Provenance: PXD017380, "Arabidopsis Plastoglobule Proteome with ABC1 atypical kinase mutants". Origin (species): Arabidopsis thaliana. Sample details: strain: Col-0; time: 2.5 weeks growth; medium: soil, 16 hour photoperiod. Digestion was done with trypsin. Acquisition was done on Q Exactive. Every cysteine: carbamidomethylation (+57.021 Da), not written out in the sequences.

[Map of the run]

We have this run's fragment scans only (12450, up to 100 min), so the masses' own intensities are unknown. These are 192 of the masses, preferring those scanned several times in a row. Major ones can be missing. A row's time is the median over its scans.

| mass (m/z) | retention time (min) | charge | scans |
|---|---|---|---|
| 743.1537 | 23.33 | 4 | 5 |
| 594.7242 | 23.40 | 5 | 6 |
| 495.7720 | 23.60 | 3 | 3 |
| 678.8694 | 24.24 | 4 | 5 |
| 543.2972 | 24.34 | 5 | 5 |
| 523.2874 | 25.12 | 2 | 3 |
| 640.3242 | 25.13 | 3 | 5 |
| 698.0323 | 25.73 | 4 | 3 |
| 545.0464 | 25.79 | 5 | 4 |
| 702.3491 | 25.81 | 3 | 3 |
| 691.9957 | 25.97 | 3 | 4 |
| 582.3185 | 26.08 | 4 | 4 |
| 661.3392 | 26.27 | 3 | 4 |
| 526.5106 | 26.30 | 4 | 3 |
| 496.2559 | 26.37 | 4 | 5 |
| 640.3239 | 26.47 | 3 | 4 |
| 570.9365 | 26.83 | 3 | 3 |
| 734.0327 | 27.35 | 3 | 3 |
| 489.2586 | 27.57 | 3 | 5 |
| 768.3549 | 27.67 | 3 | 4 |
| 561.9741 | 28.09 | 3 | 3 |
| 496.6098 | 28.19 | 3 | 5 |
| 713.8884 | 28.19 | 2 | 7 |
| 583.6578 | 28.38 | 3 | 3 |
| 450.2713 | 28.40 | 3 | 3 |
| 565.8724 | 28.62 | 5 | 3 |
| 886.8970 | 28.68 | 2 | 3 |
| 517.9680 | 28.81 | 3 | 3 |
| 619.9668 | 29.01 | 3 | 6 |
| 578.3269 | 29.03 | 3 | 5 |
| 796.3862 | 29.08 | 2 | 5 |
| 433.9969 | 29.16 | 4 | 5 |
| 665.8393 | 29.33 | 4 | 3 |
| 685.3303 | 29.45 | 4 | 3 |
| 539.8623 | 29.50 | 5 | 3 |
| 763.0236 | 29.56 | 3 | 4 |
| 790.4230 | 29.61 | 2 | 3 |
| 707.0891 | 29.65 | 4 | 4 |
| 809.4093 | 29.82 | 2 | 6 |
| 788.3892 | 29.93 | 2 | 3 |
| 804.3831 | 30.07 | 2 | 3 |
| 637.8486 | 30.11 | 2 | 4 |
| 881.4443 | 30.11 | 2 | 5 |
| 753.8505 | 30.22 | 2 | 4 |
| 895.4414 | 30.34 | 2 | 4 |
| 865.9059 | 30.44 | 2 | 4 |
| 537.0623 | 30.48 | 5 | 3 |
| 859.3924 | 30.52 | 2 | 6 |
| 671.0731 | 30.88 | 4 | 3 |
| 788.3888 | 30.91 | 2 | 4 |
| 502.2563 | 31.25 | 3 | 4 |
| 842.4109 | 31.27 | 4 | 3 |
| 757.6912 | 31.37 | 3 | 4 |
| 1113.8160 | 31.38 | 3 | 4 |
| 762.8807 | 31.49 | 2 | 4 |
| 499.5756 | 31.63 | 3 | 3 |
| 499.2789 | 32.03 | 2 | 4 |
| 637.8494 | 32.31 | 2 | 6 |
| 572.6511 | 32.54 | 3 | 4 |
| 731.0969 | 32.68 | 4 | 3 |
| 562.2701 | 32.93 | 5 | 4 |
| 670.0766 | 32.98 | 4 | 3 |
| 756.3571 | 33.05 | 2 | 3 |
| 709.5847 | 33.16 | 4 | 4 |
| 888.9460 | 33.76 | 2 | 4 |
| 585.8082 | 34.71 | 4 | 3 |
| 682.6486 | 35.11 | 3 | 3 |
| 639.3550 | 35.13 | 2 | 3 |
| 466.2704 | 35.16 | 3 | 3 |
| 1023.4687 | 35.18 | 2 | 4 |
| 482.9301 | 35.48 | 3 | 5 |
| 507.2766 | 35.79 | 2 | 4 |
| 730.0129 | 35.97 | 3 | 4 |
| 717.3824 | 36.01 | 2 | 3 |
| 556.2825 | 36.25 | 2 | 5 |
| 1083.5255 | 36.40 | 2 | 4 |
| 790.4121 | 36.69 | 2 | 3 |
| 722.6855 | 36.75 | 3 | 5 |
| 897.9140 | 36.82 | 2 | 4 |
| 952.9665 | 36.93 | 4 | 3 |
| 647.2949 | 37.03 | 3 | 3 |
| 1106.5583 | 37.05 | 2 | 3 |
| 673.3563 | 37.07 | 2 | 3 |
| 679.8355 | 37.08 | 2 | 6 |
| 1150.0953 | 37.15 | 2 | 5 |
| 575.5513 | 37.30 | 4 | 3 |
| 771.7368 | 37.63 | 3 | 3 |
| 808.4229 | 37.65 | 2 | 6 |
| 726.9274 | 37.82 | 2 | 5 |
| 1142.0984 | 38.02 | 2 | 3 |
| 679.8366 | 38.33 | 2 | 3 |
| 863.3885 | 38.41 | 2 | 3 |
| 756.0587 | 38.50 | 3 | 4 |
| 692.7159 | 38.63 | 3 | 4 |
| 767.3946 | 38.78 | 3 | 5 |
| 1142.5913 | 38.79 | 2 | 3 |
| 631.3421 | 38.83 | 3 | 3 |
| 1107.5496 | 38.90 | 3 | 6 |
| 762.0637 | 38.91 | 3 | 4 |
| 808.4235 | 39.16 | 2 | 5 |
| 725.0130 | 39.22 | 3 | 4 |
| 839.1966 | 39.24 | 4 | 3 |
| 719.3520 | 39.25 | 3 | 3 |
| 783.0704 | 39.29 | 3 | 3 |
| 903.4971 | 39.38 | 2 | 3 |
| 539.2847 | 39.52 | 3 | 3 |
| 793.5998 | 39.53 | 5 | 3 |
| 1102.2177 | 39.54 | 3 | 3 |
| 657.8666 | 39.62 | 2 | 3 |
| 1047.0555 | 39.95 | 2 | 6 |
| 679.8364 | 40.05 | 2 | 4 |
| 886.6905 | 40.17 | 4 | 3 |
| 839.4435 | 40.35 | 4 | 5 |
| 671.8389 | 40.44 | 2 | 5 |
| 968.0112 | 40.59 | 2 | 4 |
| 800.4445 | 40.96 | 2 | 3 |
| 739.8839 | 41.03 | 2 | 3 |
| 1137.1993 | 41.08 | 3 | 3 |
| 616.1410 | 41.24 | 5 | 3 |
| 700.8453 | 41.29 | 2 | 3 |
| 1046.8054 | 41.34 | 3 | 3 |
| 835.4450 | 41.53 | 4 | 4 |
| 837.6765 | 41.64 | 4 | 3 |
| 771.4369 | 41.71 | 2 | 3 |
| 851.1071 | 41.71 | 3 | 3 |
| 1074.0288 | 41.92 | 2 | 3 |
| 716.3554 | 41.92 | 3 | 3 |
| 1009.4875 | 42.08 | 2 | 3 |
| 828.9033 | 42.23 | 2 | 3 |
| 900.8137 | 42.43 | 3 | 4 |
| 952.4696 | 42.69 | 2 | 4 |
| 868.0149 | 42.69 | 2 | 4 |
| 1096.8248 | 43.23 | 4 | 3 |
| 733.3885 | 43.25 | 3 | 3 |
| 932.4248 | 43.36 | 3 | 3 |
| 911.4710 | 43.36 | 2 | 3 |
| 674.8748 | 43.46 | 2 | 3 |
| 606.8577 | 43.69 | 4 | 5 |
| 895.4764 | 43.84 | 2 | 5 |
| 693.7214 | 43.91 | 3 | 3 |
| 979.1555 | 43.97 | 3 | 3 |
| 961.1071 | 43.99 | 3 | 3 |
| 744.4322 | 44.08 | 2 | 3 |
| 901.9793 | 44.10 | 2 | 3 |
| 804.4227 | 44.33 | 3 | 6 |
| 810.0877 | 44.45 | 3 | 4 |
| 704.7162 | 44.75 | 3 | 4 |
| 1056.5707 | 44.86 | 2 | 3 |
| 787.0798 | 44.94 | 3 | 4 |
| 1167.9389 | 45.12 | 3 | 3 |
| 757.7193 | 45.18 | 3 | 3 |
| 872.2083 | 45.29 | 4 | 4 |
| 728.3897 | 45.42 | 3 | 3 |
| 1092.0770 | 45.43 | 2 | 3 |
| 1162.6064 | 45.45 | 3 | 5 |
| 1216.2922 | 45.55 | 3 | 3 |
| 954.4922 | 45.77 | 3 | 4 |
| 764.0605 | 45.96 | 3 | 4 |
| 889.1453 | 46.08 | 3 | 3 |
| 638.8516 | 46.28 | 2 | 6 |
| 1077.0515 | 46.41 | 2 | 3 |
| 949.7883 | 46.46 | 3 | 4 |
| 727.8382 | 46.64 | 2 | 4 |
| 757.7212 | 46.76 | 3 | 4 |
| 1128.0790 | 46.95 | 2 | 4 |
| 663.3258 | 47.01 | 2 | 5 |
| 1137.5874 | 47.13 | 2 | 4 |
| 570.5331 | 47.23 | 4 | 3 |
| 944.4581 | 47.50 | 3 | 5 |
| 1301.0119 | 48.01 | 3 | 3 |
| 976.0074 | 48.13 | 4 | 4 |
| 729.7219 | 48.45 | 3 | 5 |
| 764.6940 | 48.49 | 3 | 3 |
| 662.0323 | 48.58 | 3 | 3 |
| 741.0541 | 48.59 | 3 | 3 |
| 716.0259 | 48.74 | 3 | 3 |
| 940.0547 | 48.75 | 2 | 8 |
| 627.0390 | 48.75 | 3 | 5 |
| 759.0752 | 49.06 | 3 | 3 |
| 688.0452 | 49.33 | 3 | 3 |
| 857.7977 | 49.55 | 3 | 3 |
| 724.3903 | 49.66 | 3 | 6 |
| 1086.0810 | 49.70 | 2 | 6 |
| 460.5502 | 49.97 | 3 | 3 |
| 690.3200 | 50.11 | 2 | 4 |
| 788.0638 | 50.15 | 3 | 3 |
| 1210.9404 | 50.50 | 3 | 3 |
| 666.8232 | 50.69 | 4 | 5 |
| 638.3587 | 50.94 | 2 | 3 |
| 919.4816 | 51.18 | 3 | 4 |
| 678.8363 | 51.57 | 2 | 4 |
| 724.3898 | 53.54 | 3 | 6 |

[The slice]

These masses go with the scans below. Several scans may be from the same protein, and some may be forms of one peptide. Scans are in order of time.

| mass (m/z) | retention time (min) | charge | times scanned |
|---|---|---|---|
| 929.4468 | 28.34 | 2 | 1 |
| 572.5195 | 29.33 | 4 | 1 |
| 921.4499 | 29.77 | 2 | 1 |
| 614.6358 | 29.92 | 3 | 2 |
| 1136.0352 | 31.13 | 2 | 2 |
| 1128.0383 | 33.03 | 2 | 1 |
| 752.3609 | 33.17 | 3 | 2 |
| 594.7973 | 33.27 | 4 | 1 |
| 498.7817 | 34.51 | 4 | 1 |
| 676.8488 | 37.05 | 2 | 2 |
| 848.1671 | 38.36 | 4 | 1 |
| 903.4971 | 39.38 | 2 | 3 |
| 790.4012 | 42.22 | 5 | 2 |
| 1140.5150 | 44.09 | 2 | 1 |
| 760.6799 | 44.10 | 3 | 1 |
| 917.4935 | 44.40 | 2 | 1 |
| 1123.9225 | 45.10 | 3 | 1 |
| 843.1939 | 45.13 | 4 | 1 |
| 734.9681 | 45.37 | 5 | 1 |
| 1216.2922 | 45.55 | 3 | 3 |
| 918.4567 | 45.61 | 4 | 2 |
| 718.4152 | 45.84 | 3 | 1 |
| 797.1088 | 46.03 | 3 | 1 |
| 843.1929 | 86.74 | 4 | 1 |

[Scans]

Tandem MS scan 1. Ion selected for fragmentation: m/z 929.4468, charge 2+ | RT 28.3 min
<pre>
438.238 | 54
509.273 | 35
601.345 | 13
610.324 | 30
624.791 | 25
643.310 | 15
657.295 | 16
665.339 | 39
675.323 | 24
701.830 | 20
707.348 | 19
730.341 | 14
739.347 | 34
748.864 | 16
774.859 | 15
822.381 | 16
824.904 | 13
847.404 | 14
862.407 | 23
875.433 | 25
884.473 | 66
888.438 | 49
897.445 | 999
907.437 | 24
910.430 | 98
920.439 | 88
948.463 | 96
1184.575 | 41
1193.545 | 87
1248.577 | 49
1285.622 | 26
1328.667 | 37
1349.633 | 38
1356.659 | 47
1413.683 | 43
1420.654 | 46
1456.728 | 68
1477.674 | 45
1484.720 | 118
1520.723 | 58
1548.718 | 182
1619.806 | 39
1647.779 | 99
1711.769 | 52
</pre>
Top hit: TLM[+15.9949]FRPADGNETAGAYK [99%]
Peak annotations: 897.45 parent-CH4SO²⁺, 1548.72 b15, 1484.72 b15-CH4SO, 1647.78 b16-CH4SO, 910.43 y9, 948.46 b8, 920.44 parent-H2O²⁺, 1193.55 y12, 1520.72 a15, 438.24 y4, 1711.77 b16, 1248.58 b11, 1356.66 b13-CH4SO, 1420.65 b13, 1477.67 b14, 1413.68 b14-CH4SO, 1184.58 b11-CH4SO, 665.34 b5, 1349.63 b12, 509.27 y5, 739.35 b14²⁺, 610.32 y6, 1285.62 b12-CH4SO, 624.79 b11²⁺, 675.32 b12²⁺, 701.83 b13-H2O²⁺, 822.38 y15²⁺, 748.86 y14²⁺, 774.86 b15²⁺, 730.34 b14-H2O²⁺, 601.35 b5-CH4SO

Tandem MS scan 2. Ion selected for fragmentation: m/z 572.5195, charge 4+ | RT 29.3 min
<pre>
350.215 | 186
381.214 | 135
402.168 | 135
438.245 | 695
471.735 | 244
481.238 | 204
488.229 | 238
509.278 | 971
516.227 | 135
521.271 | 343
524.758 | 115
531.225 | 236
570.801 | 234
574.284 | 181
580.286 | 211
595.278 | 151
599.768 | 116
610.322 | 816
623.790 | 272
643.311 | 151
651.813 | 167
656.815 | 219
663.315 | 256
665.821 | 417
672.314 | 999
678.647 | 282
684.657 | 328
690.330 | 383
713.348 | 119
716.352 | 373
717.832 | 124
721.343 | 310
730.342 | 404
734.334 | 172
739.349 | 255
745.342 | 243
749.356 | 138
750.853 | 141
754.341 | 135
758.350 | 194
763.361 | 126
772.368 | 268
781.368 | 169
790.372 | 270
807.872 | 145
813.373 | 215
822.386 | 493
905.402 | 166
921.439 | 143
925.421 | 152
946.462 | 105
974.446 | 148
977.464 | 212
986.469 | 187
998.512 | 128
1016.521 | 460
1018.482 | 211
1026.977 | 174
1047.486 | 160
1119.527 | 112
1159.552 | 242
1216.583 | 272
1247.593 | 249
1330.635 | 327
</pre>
Against scan 1, this peptide measures about 429.17 Da heavier. Shared peaks include scan 1's y5, y6 and y15²⁺.
Top hit: AM[+15.9949]PNTLM[+15.9949]FRPADGNETAGAYK [99%]
Peak annotations: 509.28 y5, 610.32 y6, 822.39 y15²⁺, 690.33 y19³⁺, 721.34 y7-H2O, 531.23 b5, 813.37 y15-H2O²⁺, 977.46 y18-H2O²⁺, 986.47 y18²⁺, 925.42 b17²⁺, 381.21 y3, 717.83 b13²⁺

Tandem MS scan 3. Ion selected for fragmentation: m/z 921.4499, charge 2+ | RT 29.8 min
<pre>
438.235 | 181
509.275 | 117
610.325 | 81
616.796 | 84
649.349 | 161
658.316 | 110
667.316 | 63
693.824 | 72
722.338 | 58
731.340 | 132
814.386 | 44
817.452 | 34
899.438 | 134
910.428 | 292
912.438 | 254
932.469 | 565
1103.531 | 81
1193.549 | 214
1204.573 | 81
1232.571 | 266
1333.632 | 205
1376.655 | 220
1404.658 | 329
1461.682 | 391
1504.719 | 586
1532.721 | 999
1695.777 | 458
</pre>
Relative to scan 1, the neutral mass is about 15.99 Da lighter. Recurring here: that scan's y4, y5, y6, y9 and y12. Moved by the same mass, divided by the ion's charge: that scan's b5 to 649.35, b8 to 932.47, b11 to 1232.57, b11²⁺ to 616.80, b12 to 1333.63.
Top hit: TLMFRPADGNETAGAYK [99%]
Peak annotations: 1532.72 b15, 1504.72 a15, 932.47 b8, 1695.78 b16, 1461.68 b14, 1404.66 b13, 910.43 y9, 1232.57 b11, 912.44 parent-H2O²⁺, 1193.55 y12, 1333.63 b12, 438.24 y4, 649.35 b5, 731.34 b14²⁺, 509.28 y5, 658.32 b12-H2O²⁺, 616.80 b11²⁺, 610.33 y6, 1103.53 b10, 693.82 b13-H2O²⁺, 667.32 b12²⁺, 722.34 y7-NH3, 814.39 y15²⁺, 817.45 b7

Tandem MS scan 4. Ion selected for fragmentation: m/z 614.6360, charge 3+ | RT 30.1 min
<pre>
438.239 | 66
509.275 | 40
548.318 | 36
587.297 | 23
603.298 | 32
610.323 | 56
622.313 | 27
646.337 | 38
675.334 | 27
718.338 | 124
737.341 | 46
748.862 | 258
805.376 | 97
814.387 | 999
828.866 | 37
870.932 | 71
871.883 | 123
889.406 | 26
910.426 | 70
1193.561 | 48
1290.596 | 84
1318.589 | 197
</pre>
Same neutral mass as scan 3, at another charge and at about the same time. The peaks in common include that scan's y4, y5, y6, y9, y12 and y15²⁺.
Top hit: TLMFRPADGNETAGAYK [99%]
Peak annotations: 814.39 y15²⁺, 748.86 y14²⁺, 805.38 y15-H2O²⁺, 870.93 y16²⁺, 910.43 y9, 438.24 y4, 610.32 y6, 1193.56 y12, 509.28 y5, 675.33 y13²⁺

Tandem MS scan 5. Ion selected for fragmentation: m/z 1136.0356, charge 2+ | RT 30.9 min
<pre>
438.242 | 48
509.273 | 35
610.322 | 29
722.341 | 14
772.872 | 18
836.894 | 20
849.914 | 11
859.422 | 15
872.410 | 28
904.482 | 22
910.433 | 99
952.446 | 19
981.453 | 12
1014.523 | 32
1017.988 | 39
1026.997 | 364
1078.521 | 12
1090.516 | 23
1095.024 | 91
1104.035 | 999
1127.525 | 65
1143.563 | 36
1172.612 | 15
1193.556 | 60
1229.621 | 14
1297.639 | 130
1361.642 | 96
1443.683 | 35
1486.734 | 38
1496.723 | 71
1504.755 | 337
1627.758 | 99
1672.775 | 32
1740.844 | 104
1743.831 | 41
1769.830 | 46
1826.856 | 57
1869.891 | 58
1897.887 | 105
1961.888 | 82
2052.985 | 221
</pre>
Against scan 1, this peptide measures about 413.18 Da heavier. The peaks in common include that scan's y4, y5, y6, y9 and y12. Shifted by that mass, divided by the ion's charge: that scan's b5 to 1078.52 (b9 here), b8 to 1361.64 (b12 here), b15 to 1961.89 (b19 here), b15²⁺ to 981.45 (b19²⁺ here).
Top hit: AM[+15.9949]PNTLMFRPADGNETAGAYK [99%]
Peak annotations: 1104.04 parent-CH4SO²⁺, 1027.00 y19²⁺, 2052.99 y19, 1297.64 b12-CH4SO, 1897.89 b19-CH4SO, 1740.84 y16, 910.43 y9, 1627.76 y15, 1361.64 b12, 1961.89 b19, 1496.72 y14, 1127.53 parent-NH3²⁺, 1193.56 y12, 1826.86 b18-CH4SO, 438.24 y4, 1769.83 b17-CH4SO, 1017.99 y19-H2O²⁺, 509.27 y5, 1014.52 b9-CH4SO, 610.32 y6, 722.34 y7-NH3, 981.45 b19²⁺, 1078.52 b9

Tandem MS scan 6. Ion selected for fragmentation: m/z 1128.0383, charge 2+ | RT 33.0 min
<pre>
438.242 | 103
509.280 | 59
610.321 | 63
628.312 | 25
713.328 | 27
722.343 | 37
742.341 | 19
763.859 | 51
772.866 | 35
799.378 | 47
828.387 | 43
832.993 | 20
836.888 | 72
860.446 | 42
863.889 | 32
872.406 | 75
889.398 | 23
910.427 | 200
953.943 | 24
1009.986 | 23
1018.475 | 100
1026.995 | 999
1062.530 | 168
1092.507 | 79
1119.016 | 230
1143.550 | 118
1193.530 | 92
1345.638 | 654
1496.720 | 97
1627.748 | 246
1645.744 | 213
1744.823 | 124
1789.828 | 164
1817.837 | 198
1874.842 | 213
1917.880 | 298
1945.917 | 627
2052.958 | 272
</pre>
Relative to scan 5, the neutral mass is about 15.99 Da lighter. The peaks in common include that scan's y5, y6, y9, y12, y14, y15, y19 and y19²⁺. Shifted by that mass: that scan's b9 to 1062.53, b12 to 1345.64, b19 to 1945.92.
Top hit: AMPNTLMFRPADGNETAGAYK [99%]
Peak annotations: 1027.00 y19²⁺, 1345.64 b12, 1945.92 b19, 2052.96 y19, 1627.75 y15, 1119.02 parent-H2O²⁺, 1645.74 b15, 1874.84 b18, 910.43 y9, 1817.84 b17, 1062.53 b9, 1789.83 a17, 438.24 y4, 1018.48 y19-NH3²⁺, 1496.72 y14, 1193.53 y12, 1092.51 y20²⁺, 610.32 y6, 509.28 y5, 722.34 y7-NH3, 628.31 b6, 889.40 b8-NH3, 742.34 b7-NH3

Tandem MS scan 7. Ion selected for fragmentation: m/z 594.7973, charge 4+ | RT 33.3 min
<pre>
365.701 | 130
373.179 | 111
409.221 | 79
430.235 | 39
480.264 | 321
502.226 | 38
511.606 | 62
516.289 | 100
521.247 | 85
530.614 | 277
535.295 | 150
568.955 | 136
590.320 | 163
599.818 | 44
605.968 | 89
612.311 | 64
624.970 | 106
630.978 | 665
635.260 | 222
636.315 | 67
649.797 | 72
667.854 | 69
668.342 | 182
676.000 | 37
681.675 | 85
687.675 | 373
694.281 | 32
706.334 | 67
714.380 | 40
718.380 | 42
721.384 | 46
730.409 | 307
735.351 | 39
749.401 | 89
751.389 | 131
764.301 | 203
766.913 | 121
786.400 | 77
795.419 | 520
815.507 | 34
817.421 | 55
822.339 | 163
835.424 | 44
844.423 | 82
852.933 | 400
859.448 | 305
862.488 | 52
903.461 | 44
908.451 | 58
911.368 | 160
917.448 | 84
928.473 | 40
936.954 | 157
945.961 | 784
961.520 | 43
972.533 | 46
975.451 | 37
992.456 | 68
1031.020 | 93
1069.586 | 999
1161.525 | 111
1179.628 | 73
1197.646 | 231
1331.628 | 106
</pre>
Top hit: DSIGLGEDGPTHQPIEHIASFR [99%]
Peak annotations: 1069.59 y9, 945.96 y17²⁺, 630.98 y17³⁺, 795.42 y14²⁺, 852.93 y15²⁺, 687.68 y19³⁺, 480.26 y4, 730.41 y6, 859.45 y7, 530.61 y14³⁺, 1197.65 y10, 590.32 y10-H2O²⁺, 936.95 y17-H2O²⁺, 535.30 y9²⁺, 568.96 y15³⁺, 365.70 y6²⁺, 766.91 y13²⁺, 373.18 b4, 1161.53 b12-H2O, 1031.02 y19²⁺, 917.45 y16²⁺, 844.42 y15-NH3²⁺, 409.22 y3, 786.40 y14-H2O²⁺, 1179.63 y10-H2O, 667.85 y11²⁺, 511.61 y13³⁺, 908.45 y16-H2O²⁺, 972.53 y8, 718.38 y12²⁺

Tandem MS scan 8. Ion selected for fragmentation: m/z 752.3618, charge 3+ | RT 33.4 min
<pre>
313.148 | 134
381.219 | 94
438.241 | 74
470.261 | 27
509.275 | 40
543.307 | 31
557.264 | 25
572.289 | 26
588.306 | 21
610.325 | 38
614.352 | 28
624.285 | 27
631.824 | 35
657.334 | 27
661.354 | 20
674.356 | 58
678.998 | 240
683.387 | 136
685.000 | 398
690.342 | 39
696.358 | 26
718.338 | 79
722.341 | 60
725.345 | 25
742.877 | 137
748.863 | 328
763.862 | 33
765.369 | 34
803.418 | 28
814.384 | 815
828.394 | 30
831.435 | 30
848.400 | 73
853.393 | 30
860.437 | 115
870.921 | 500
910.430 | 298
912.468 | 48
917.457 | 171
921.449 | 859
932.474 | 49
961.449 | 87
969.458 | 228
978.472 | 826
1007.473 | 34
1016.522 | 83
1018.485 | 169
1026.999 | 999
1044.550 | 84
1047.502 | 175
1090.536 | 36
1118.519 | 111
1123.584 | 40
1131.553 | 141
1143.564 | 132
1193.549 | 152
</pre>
The same neutral mass as scan 6, in a different charge state and at about the same time. Recurring here: scan 6's y4, y5, y6, y9, y12 and y19²⁺.
Top hit: AMPNTLMFRPADGNETAGAYK [99%]
Peak annotations: 1027.00 y19²⁺, 921.45 y17²⁺, 978.47 y18²⁺, 814.38 y15²⁺, 870.92 y16²⁺, 685.00 y19³⁺, 748.86 y14²⁺, 910.43 y9, 969.46 y18-H2O²⁺, 1018.49 y19-NH3²⁺, 1193.55 y12, 381.22 y3, 438.24 y4, 722.34 y7-NH3, 509.28 y5, 610.33 y6

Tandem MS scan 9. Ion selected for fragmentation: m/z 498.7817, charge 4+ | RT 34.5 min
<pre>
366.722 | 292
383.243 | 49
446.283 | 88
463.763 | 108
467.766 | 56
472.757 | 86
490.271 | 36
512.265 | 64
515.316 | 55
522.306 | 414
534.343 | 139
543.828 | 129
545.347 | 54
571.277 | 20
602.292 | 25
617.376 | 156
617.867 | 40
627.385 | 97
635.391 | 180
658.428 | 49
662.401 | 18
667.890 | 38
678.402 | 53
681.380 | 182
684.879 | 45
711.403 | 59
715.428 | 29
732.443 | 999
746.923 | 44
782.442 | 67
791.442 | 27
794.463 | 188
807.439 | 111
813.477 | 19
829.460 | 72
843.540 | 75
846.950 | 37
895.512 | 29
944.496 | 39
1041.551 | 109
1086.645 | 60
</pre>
Top hit: VSIEAASTFGWGKIVGGKGK [99%]
Peak annotations: 543.83 y11²⁺, 843.54 y9, 782.44 y16²⁺, 1086.65 y11, 711.40 y14²⁺, 515.32 y10²⁺, 545.35 y6, 658.43 y7, 746.92 y15²⁺, 667.89 y13²⁺, 846.95 y17²⁺

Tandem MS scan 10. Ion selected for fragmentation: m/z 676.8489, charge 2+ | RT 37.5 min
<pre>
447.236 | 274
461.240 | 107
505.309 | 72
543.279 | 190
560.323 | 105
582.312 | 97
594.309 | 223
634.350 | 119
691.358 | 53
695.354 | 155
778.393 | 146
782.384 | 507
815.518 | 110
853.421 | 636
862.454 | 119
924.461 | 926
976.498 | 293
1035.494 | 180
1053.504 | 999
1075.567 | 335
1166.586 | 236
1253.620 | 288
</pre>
Top hit: VSIEAASTFGWGK [99%]
Peak annotations: 1053.50 y10, 924.46 y9, 853.42 y8, 782.38 y7, 1253.62 y12, 447.24 y4, 1166.59 y11, 594.31 y5, 1035.49 y10-H2O, 695.35 y6

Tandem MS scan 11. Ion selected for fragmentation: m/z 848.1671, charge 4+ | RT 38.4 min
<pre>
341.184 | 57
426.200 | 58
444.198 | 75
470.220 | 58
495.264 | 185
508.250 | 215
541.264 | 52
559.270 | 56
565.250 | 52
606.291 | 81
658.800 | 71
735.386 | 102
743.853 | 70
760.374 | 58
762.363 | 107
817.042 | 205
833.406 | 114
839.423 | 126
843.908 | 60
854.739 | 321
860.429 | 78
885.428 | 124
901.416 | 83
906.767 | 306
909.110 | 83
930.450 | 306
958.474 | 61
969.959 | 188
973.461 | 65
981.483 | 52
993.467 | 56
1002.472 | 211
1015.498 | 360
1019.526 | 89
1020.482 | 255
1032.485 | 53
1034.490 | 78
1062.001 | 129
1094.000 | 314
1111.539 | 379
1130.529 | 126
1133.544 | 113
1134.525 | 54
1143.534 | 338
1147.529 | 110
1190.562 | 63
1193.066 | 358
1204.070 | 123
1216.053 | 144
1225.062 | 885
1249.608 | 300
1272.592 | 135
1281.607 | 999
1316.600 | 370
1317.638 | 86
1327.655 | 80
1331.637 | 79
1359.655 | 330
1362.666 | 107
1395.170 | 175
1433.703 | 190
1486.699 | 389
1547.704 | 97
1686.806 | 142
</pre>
Top hit: ISALSEAGVIYVM[+15.9949]THDSIGLGEDGPTHQPIEH [99%]
Peak annotations: 1281.61 y23²⁺, 1225.06 y22²⁺, 1486.70 y14, 1111.54 y21-CH4SO²⁺, 1316.60 y12, 1015.50 y9, 1193.07 y22-CH4SO²⁺, 1143.53 y21²⁺, 1359.66 y25²⁺, 854.74 y23³⁺, 1094.00 y20²⁺, 906.77 y25³⁺, 930.45 y26³⁺, 1249.61 y23-CH4SO²⁺, 1020.48 y19²⁺, 508.25 y9²⁺, 1002.47 y28³⁺, 817.04 y22³⁺, 969.96 y18²⁺, 495.26 y4, 1395.17 y26²⁺, 1216.05 y22-H2O²⁺, 1686.81 y16, 1272.59 y23-H2O²⁺, 1062.00 y20-CH4SO²⁺, 1130.53 y10, 901.42 y17²⁺, 606.29 y5-NH3, 1327.66 y25-CH4SO²⁺, 658.80 y12²⁺, 743.85 y14²⁺, 973.46 y27³⁺, 958.47 y8, 843.91 y16²⁺, 760.37 y6, 1134.53 y21-H2O²⁺

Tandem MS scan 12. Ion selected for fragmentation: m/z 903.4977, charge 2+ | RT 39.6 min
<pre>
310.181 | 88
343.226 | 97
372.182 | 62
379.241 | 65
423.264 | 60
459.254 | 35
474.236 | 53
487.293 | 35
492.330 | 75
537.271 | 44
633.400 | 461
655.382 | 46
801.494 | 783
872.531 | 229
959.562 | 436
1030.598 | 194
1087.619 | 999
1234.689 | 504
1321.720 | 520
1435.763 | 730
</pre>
Top hit: SIGINSFGASAPAPLLYK [99%]
Peak annotations: 1087.62 y11, 801.49 y7, 1435.76 y14, 1321.72 y13, 1234.69 y12, 633.40 y5, 959.56 y9, 872.53 y8, 1030.60 y10, 310.18 y2, 423.26 y3, 655.38 PAPLLY internal, 487.29 PLLY internal

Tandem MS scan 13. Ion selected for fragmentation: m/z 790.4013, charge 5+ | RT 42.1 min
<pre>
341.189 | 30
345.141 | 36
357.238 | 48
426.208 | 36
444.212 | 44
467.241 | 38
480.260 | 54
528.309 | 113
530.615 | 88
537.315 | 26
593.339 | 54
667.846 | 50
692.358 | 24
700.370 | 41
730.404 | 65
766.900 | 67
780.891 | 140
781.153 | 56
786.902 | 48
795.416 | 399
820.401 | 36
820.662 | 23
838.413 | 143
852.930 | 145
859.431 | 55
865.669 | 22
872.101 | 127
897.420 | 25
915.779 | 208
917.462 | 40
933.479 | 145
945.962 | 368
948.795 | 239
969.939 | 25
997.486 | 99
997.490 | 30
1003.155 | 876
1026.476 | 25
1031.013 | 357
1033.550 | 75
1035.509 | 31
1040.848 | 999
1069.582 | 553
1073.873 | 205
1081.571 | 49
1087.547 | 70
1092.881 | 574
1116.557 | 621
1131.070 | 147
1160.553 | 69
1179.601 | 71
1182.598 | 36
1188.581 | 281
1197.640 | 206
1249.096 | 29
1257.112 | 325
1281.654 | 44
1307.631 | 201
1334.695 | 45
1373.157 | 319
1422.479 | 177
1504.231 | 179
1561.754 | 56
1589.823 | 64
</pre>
Against scan 7, this peptide measures about 1571.81 Da heavier. Shared peaks include scan 7's y11²⁺, y13²⁺, y14²⁺, y14³⁺, y15²⁺, y16²⁺, y17²⁺ and y19²⁺. Shifted by that mass, divided by the ion's charge: that scan's y15³⁺ to 1092.88 (y30³⁺ here).
Top hit: ISALSEAGVIYVMTHDSIGLGEDGPTHQPIEHIASFR [99%]
Peak annotations: 1040.85 y28³⁺, 1003.16 y27³⁺, 1116.56 y31³⁺, 1092.88 y30³⁺, 1069.58 y9, 795.42 y14²⁺, 945.96 y17²⁺, 1031.01 y19²⁺, 1257.11 b25²⁺, 1373.16 y25²⁺, 1188.58 y22²⁺, 948.80 y26³⁺, 915.78 y25³⁺, 1197.64 y10, 1073.87 y29³⁺, 1307.63 b26²⁺, 1504.23 y27²⁺, 1131.07 y21²⁺, 852.93 y15²⁺, 838.41 y23³⁺, 872.10 y24³⁺, 530.62 y14³⁺, 1087.55 y20²⁺, 766.90 y13²⁺, 730.40 y6, 1589.82 y14, 859.43 y7, 593.34 y5, 480.26 y4, 667.85 y11²⁺, 786.90 b15²⁺, 1334.70 b13, 917.46 y16²⁺, 345.14 SEAG internal

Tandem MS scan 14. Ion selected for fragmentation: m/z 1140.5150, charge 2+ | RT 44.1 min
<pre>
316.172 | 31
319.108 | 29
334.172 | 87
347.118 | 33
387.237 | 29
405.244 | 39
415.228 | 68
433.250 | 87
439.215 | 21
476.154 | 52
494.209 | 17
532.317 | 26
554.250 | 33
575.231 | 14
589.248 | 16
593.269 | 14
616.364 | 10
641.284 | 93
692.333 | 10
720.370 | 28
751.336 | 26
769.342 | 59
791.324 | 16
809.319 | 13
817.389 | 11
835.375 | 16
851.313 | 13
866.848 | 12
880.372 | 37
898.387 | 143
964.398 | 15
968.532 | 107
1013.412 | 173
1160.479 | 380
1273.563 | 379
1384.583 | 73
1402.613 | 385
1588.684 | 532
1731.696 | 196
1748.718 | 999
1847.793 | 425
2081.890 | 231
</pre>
Top hit: VVSFVCWELFDEQSDEYK [99%]
Peak annotations: 1748.72 y13, 1588.68 y12, 1847.79 y14, 1402.61 y11, 1160.48 y9, 1273.56 y10, 2081.89 y16, 1731.70 y13-NH3, 1013.41 y8, 898.39 y7, 641.28 y5, 433.25 b4, 1384.58 y11-H2O, 769.34 y6, 880.37 y7-H2O, 347.12 CW internal, 554.25 y4, 532.32 b5, 751.34 y6-H2O, 439.22 y3, 494.21 SFVC internal, 589.25 CWEL internal, 575.23 VCWE internal

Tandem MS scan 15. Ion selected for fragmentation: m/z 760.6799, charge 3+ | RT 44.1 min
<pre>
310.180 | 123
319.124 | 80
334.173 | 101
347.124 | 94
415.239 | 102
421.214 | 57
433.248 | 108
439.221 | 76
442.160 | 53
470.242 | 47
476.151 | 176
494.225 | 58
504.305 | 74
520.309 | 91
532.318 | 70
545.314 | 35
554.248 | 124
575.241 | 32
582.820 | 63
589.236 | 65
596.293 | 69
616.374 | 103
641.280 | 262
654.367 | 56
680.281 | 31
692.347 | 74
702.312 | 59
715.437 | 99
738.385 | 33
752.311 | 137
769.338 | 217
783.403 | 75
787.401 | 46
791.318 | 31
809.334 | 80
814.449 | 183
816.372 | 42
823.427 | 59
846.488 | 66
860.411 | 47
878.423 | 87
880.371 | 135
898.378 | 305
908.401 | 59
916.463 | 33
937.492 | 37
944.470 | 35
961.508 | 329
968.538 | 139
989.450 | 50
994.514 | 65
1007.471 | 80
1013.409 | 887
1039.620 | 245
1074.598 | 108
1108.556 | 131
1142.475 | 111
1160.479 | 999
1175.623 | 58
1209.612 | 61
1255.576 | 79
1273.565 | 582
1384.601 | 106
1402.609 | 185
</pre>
The same neutral mass as scan 14, at another charge and at about the same time. The peaks in common include that scan's y4, y5, y6, y7, y8, y9, y10 and y11.
Top hit: VVSFVCWELFDEQSDEYK [99%]
Peak annotations: 1160.48 y9, 1013.41 y8, 1273.57 y10, 898.38 y7, 641.28 y5, 769.34 y6, 1402.61 y11, 752.31 y6-NH3, 880.37 y7-H2O, 554.25 y4, 310.18 y2, 1142.48 y9-H2O, 433.25 b4, 1384.60 y11-H2O, 415.24 b4-H2O, 878.42 b7, 1007.47 b8, 439.22 y3, 692.35 b6, 532.32 b5, 421.21 y3-H2O, 989.45 b8-H2O, 860.41 b7-H2O

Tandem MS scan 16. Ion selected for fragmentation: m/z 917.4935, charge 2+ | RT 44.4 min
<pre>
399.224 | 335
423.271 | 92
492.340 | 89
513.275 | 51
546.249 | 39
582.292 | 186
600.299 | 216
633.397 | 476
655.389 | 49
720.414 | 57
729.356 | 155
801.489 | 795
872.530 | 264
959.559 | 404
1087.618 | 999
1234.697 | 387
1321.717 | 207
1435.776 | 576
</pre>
Top hit: [+27.9949]-SIGINSFGASAPAPLLYK [30%]; or S[+27.9949]IGINSFGASAPAPLLYK [10%]
Peak annotations (top candidate): 1087.62 y11, 801.49 y7, 1435.78 y14, 633.40 y5, 959.56 y9, 1234.70 y12, 399.22 b4, 872.53 y8, 600.30 b6, 1321.72 y13, 582.29 b6-H2O, 729.36 b7-H2O, 513.28 b5

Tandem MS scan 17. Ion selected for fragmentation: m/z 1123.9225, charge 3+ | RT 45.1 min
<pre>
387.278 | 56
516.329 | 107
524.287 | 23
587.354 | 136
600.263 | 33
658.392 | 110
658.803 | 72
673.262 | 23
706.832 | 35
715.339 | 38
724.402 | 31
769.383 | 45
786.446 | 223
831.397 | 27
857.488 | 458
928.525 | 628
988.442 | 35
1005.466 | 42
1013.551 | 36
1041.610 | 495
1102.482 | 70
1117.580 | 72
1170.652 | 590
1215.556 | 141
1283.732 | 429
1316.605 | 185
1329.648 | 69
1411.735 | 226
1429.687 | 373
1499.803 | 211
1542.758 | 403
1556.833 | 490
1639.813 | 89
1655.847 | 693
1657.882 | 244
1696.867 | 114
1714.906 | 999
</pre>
Top hit: TISDDSSGNKPDVILIGTGSELEIAAQAAEVLR [99%]
Peak annotations: 1714.91 y17, 1655.85 b16, 928.53 y9, 1170.65 y11, 1041.61 y10, 1556.83 y15, 857.49 y8, 1283.73 y12, 1542.76 b15, 1429.69 b14, 1657.88 y16, 786.45 y7, 1499.80 y14, 1316.61 b13, 587.35 y5, 1696.87 y17-H2O, 658.39 y6, 658.80 b13²⁺, 387.28 y3, 1005.47 b10, 715.34 b14²⁺, 706.83 b14-NH3²⁺, 600.26 b12-H2O²⁺

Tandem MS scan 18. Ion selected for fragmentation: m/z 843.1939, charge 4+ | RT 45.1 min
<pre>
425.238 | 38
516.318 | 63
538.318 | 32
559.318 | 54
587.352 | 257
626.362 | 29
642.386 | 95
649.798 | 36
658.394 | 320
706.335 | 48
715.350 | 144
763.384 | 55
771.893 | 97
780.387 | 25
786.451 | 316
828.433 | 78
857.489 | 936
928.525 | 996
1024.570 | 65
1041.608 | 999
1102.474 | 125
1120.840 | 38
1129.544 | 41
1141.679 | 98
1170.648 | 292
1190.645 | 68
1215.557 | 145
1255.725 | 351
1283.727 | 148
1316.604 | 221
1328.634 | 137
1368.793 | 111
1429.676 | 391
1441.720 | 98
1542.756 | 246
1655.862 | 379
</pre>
The same neutral mass as scan 17, at another charge and at about the same time. Shared peaks include scan 17's y5, y6, y7, y8, y9, y10, y11 and y12.
Top hit: TISDDSSGNKPDVILIGTGSELEIAAQAAEVLR [90%]
Peak annotations: 1041.61 y10, 928.53 y9, 857.49 y8, 1429.68 b14, 1655.86 b16, 658.39 y6, 786.45 y7, 1170.65 y11, 587.35 y5, 1542.76 b15, 1316.60 b13, 1283.73 y12, 715.35 b14²⁺, 771.89 b15²⁺, 642.39 y12²⁺, 828.43 b16²⁺, 1024.57 y10-NH3, 516.32 y4, 763.38 b15-NH3²⁺, 706.34 b14-H2O²⁺, 425.24 PDVI internal, 649.80 b13-H2O²⁺

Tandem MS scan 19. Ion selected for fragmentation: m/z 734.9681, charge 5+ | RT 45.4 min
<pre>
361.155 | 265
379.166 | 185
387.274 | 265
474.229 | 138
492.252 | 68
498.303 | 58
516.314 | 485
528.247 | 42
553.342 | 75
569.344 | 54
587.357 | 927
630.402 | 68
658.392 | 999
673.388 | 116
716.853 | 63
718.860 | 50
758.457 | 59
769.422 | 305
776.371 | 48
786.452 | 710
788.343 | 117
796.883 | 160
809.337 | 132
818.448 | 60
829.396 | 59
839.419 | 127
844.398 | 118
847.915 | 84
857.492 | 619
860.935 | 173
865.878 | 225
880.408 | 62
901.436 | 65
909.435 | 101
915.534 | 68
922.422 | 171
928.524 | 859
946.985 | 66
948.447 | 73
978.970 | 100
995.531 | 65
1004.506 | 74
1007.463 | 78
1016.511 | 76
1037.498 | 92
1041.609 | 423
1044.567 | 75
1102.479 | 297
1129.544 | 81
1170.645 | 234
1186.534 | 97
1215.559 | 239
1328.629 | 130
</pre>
Top hit: GGYTISDDSSGNKPDVILIGTGSELEIAAQAAEVLR plus an aluminium ion in place of three protons (+23.958 Da), site not determined [40%]
Peak annotations: 658.39 y6, 587.36 y5, 928.52 y9, 786.45 y7, 857.49 y8, 516.31 y4, 1041.61 y10, 769.42 y7-NH3, 361.16 b4-H2O, 387.27 y3, 1170.65 y11, 865.88 b17²⁺, 379.17 b4, 922.42 b18²⁺, 474.23 b5-H2O, 809.34 b8, 978.97 b19²⁺, 1007.46 b20²⁺, 492.25 b5, 498.30 y4-H2O, 569.34 y5-H2O

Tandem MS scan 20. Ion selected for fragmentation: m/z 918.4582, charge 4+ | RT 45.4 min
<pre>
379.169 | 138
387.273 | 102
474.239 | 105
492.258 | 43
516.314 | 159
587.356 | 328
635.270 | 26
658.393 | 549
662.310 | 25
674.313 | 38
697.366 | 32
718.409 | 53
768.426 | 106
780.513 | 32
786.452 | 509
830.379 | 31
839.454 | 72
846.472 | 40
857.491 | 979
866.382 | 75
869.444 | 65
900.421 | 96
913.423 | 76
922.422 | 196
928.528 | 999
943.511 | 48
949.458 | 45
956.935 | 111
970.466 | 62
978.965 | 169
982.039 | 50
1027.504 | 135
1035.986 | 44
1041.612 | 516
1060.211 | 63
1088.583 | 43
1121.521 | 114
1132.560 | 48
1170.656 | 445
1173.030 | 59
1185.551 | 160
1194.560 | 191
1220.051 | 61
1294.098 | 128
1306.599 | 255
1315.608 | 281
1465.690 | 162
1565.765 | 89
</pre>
Top hit: GGYTISDDSSGNKPDVILIGTGSELEIAAQAAEVLR with an aluminium ion in place of three protons (+23.958 Da) (unlocalised) [40%]
Peak annotations: 928.53 y9, 857.49 y8, 658.39 y6, 1041.61 y10, 786.45 y7, 1170.66 y11, 587.36 y5, 1315.61 b26²⁺, 1306.60 b26-H2O²⁺, 922.42 b18²⁺, 1194.56 b24²⁺, 978.97 b19²⁺, 1185.55 b24-H2O²⁺, 516.31 y4, 379.17 b4, 1121.52 b23-NH3²⁺, 474.24 b5-H2O, 387.27 y3, 913.42 b18-H2O²⁺

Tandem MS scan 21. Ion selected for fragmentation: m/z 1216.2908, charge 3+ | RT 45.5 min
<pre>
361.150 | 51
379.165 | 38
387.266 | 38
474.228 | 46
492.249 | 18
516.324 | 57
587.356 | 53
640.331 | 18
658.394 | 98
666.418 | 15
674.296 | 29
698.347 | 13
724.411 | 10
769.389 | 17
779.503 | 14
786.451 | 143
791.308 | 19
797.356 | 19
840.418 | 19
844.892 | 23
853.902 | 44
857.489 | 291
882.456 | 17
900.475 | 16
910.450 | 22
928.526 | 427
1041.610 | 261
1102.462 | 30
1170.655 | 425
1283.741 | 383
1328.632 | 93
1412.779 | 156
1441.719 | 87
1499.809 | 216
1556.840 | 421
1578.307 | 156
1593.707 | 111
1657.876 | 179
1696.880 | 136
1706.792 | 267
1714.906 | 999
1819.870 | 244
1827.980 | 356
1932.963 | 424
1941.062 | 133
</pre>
Relative to scan 18, the neutral mass is about 277.10 Da heavier. Shared peaks include that scan's y5, y6, y7, y8, y9, y10, y11 and y12. Shifted by that mass, divided by the ion's charge: scan 18's b13 to 1593.71 (b16 here), b14 to 1706.79 (b17 here), b14²⁺ to 853.90 (b17²⁺ here), b15 to 1819.87 (b18 here), b15²⁺ to 910.45 (b18²⁺ here).
Top hit: GGYTISDDSSGNKPDVILIGTGSELEIAAQAAEVLR [99%]
Peak annotations: 1714.91 y17, 928.53 y9, 1170.66 y11, 1932.96 b19, 1556.84 y15, 1283.74 y12, 1827.98 y18, 857.49 y8, 1706.79 b17, 1041.61 y10, 1819.87 b18, 1499.81 y14, 1657.88 y16, 1412.78 y13, 1578.31 y31²⁺, 786.45 y7, 1696.88 y17-H2O, 1941.06 y19, 1593.71 b16, 658.39 y6, 516.32 y4, 587.36 y5, 361.15 b4-H2O, 474.23 b5-H2O, 853.90 b17²⁺, 379.17 b4, 387.27 y3, 844.89 b17-H2O²⁺, 910.45 b18²⁺, 797.36 b16²⁺, 492.25 b5

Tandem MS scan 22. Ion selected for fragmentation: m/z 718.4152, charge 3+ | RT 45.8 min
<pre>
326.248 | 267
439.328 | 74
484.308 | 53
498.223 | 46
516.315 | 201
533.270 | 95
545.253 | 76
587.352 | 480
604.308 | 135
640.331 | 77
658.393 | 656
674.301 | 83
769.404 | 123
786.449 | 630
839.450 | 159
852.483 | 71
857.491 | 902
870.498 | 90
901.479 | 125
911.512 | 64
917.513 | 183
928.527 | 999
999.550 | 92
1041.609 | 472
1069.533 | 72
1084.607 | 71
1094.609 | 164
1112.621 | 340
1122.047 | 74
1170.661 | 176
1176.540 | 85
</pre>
Relative to scan 17, this peptide measures about 1216.52 Da lighter. The peaks in common include that scan's y5, y6, y7, y8, y9, y10 and y11. Moved by the same mass: that scan's b16 to 439.33 (b4 here).
Top hit: VILIGTGSELEIAAQAAEVLR [99%]
Peak annotations: 928.53 y9, 857.49 y8, 658.39 y6, 786.45 y7, 587.35 y5, 1041.61 y10, 1112.62 b11, 326.25 b3, 516.32 y4, 1170.66 y11, 1094.61 b11-H2O, 870.50 b9, 439.33 b4, 852.48 b9-H2O, 911.51 y9-NH3

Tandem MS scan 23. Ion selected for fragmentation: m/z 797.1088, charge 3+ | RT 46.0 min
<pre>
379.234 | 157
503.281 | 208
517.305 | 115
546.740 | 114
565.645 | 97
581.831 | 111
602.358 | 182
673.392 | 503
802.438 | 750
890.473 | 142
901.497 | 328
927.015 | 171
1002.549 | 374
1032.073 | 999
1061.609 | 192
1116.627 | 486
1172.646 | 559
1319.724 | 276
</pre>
Top hit: SAPAPLLYKEFGITVEAVVDAAK [90%]
Peak annotations: 1032.07 y19²⁺, 802.44 y8, 1172.65 y12, 673.39 y7, 1002.55 y10, 901.50 y9, 1319.72 y13, 503.28 y5, 602.36 y6, 927.02 y17²⁺, 379.23 PAPL internal

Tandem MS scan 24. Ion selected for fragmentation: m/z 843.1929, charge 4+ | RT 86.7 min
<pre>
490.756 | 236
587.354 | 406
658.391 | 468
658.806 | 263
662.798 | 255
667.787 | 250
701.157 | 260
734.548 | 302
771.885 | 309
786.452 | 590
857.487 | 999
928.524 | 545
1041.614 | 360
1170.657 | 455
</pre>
The same neutral mass as scan 17, at another charge, but 42 min later. Recurring here: scan 17's b13²⁺, y5, y6, y7, y8, y9, y10 and y11.
Top hit: TISDDSSGNKPDVILIGTGSELEIAAQAAEVLR [90%]
Peak annotations: 857.49 y8, 786.45 y7, 928.52 y9, 658.39 y6, 1170.66 y11, 587.35 y5, 1041.61 y10, 771.89 b15²⁺, 658.81 b13²⁺

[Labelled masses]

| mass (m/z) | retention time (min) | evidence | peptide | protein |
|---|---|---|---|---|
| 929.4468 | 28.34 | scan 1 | TLM[+15.9949]FRPADGNETAGAYK | TKL-1 |
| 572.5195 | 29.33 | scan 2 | AM[+15.9949]PNTLM[+15.9949]FRPADGNETAGAYK | TKL-1 |
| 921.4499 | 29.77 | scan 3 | TLMFRPADGNETAGAYK | TKL-1 |
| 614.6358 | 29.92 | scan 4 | TLMFRPADGNETAGAYK | TKL-1 |
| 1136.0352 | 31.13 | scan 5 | AM[+15.9949]PNTLMFRPADGNETAGAYK | TKL-1 |
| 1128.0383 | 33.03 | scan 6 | AMPNTLMFRPADGNETAGAYK | TKL-1 |
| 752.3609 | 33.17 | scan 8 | AMPNTLMFRPADGNETAGAYK | TKL-1 |
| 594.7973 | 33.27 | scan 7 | DSIGLGEDGPTHQPIEHIASFR | TKL-1 |
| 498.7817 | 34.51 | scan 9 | VSIEAASTFGWGKIVGGKGK | TKL-1 |
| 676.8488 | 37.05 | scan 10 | VSIEAASTFGWGK | TKL-1 |
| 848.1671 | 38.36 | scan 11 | ISALSEAGVIYVM[+15.9949]THDSIGLGEDGPTHQPIEH | TKL-1 (or a close relative) |
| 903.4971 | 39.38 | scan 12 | SIGINSFGASAPAPLLYK | TKL-1 |
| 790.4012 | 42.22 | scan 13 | ISALSEAGVIYVMTHDSIGLGEDGPTHQPIEHIASFR | TKL-1 |
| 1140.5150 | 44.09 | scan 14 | VVSFVCWELFDEQSDEYK | TKL-1 |
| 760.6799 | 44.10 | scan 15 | VVSFVCWELFDEQSDEYK | TKL-1 |
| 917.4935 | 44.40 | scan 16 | [+27.9949]-SIGINSFGASAPAPLLYK (only a guess) | TKL-1, if the peptide is right |
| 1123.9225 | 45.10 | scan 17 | TISDDSSGNKPDVILIGTGSELEIAAQAAEVLR | TKL-1 |
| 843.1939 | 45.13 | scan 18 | TISDDSSGNKPDVILIGTGSELEIAAQAAEVLR | TKL-1 |
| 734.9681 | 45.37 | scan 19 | GGYTISDDSSGNKPDVILIGTGSELEIAAQAAEVLR, carrying an aluminium ion in place of three protons (+23.958 Da) at an undetermined site (only a guess) | TKL-1, if the peptide is right |
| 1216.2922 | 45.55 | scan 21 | GGYTISDDSSGNKPDVILIGTGSELEIAAQAAEVLR | TKL-1 |
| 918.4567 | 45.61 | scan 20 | GGYTISDDSSGNKPDVILIGTGSELEIAAQAAEVLR with an aluminium ion in place of three protons (+23.958 Da) (unlocalised) (only a guess) | TKL-1, if the peptide is right |
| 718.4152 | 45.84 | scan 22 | VILIGTGSELEIAAQAAEVLR | TKL-1 |
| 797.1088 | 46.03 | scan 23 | SAPAPLLYKEFGITVEAVVDAAK | TKL-1 |
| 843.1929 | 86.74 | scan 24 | TISDDSSGNKPDVILIGTGSELEIAAQAAEVLR | TKL-1 |

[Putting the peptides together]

- Scans 1, 2, 3, 4, 5, 6, 7, 8, 9, 10, 11, 12, 13, 14, 15, 17, 18, 21, 22, 23 and 24: 13 peptides of Transketolase-1, chloroplastic (TKL-1, Q8RWV0). These scans cover residues 525-582, 615-650, 658-675 and 687-738 of its 741 residues. 1 of the peptides could also come from a close relative. Scans 16, 19 and 20 may belong here too.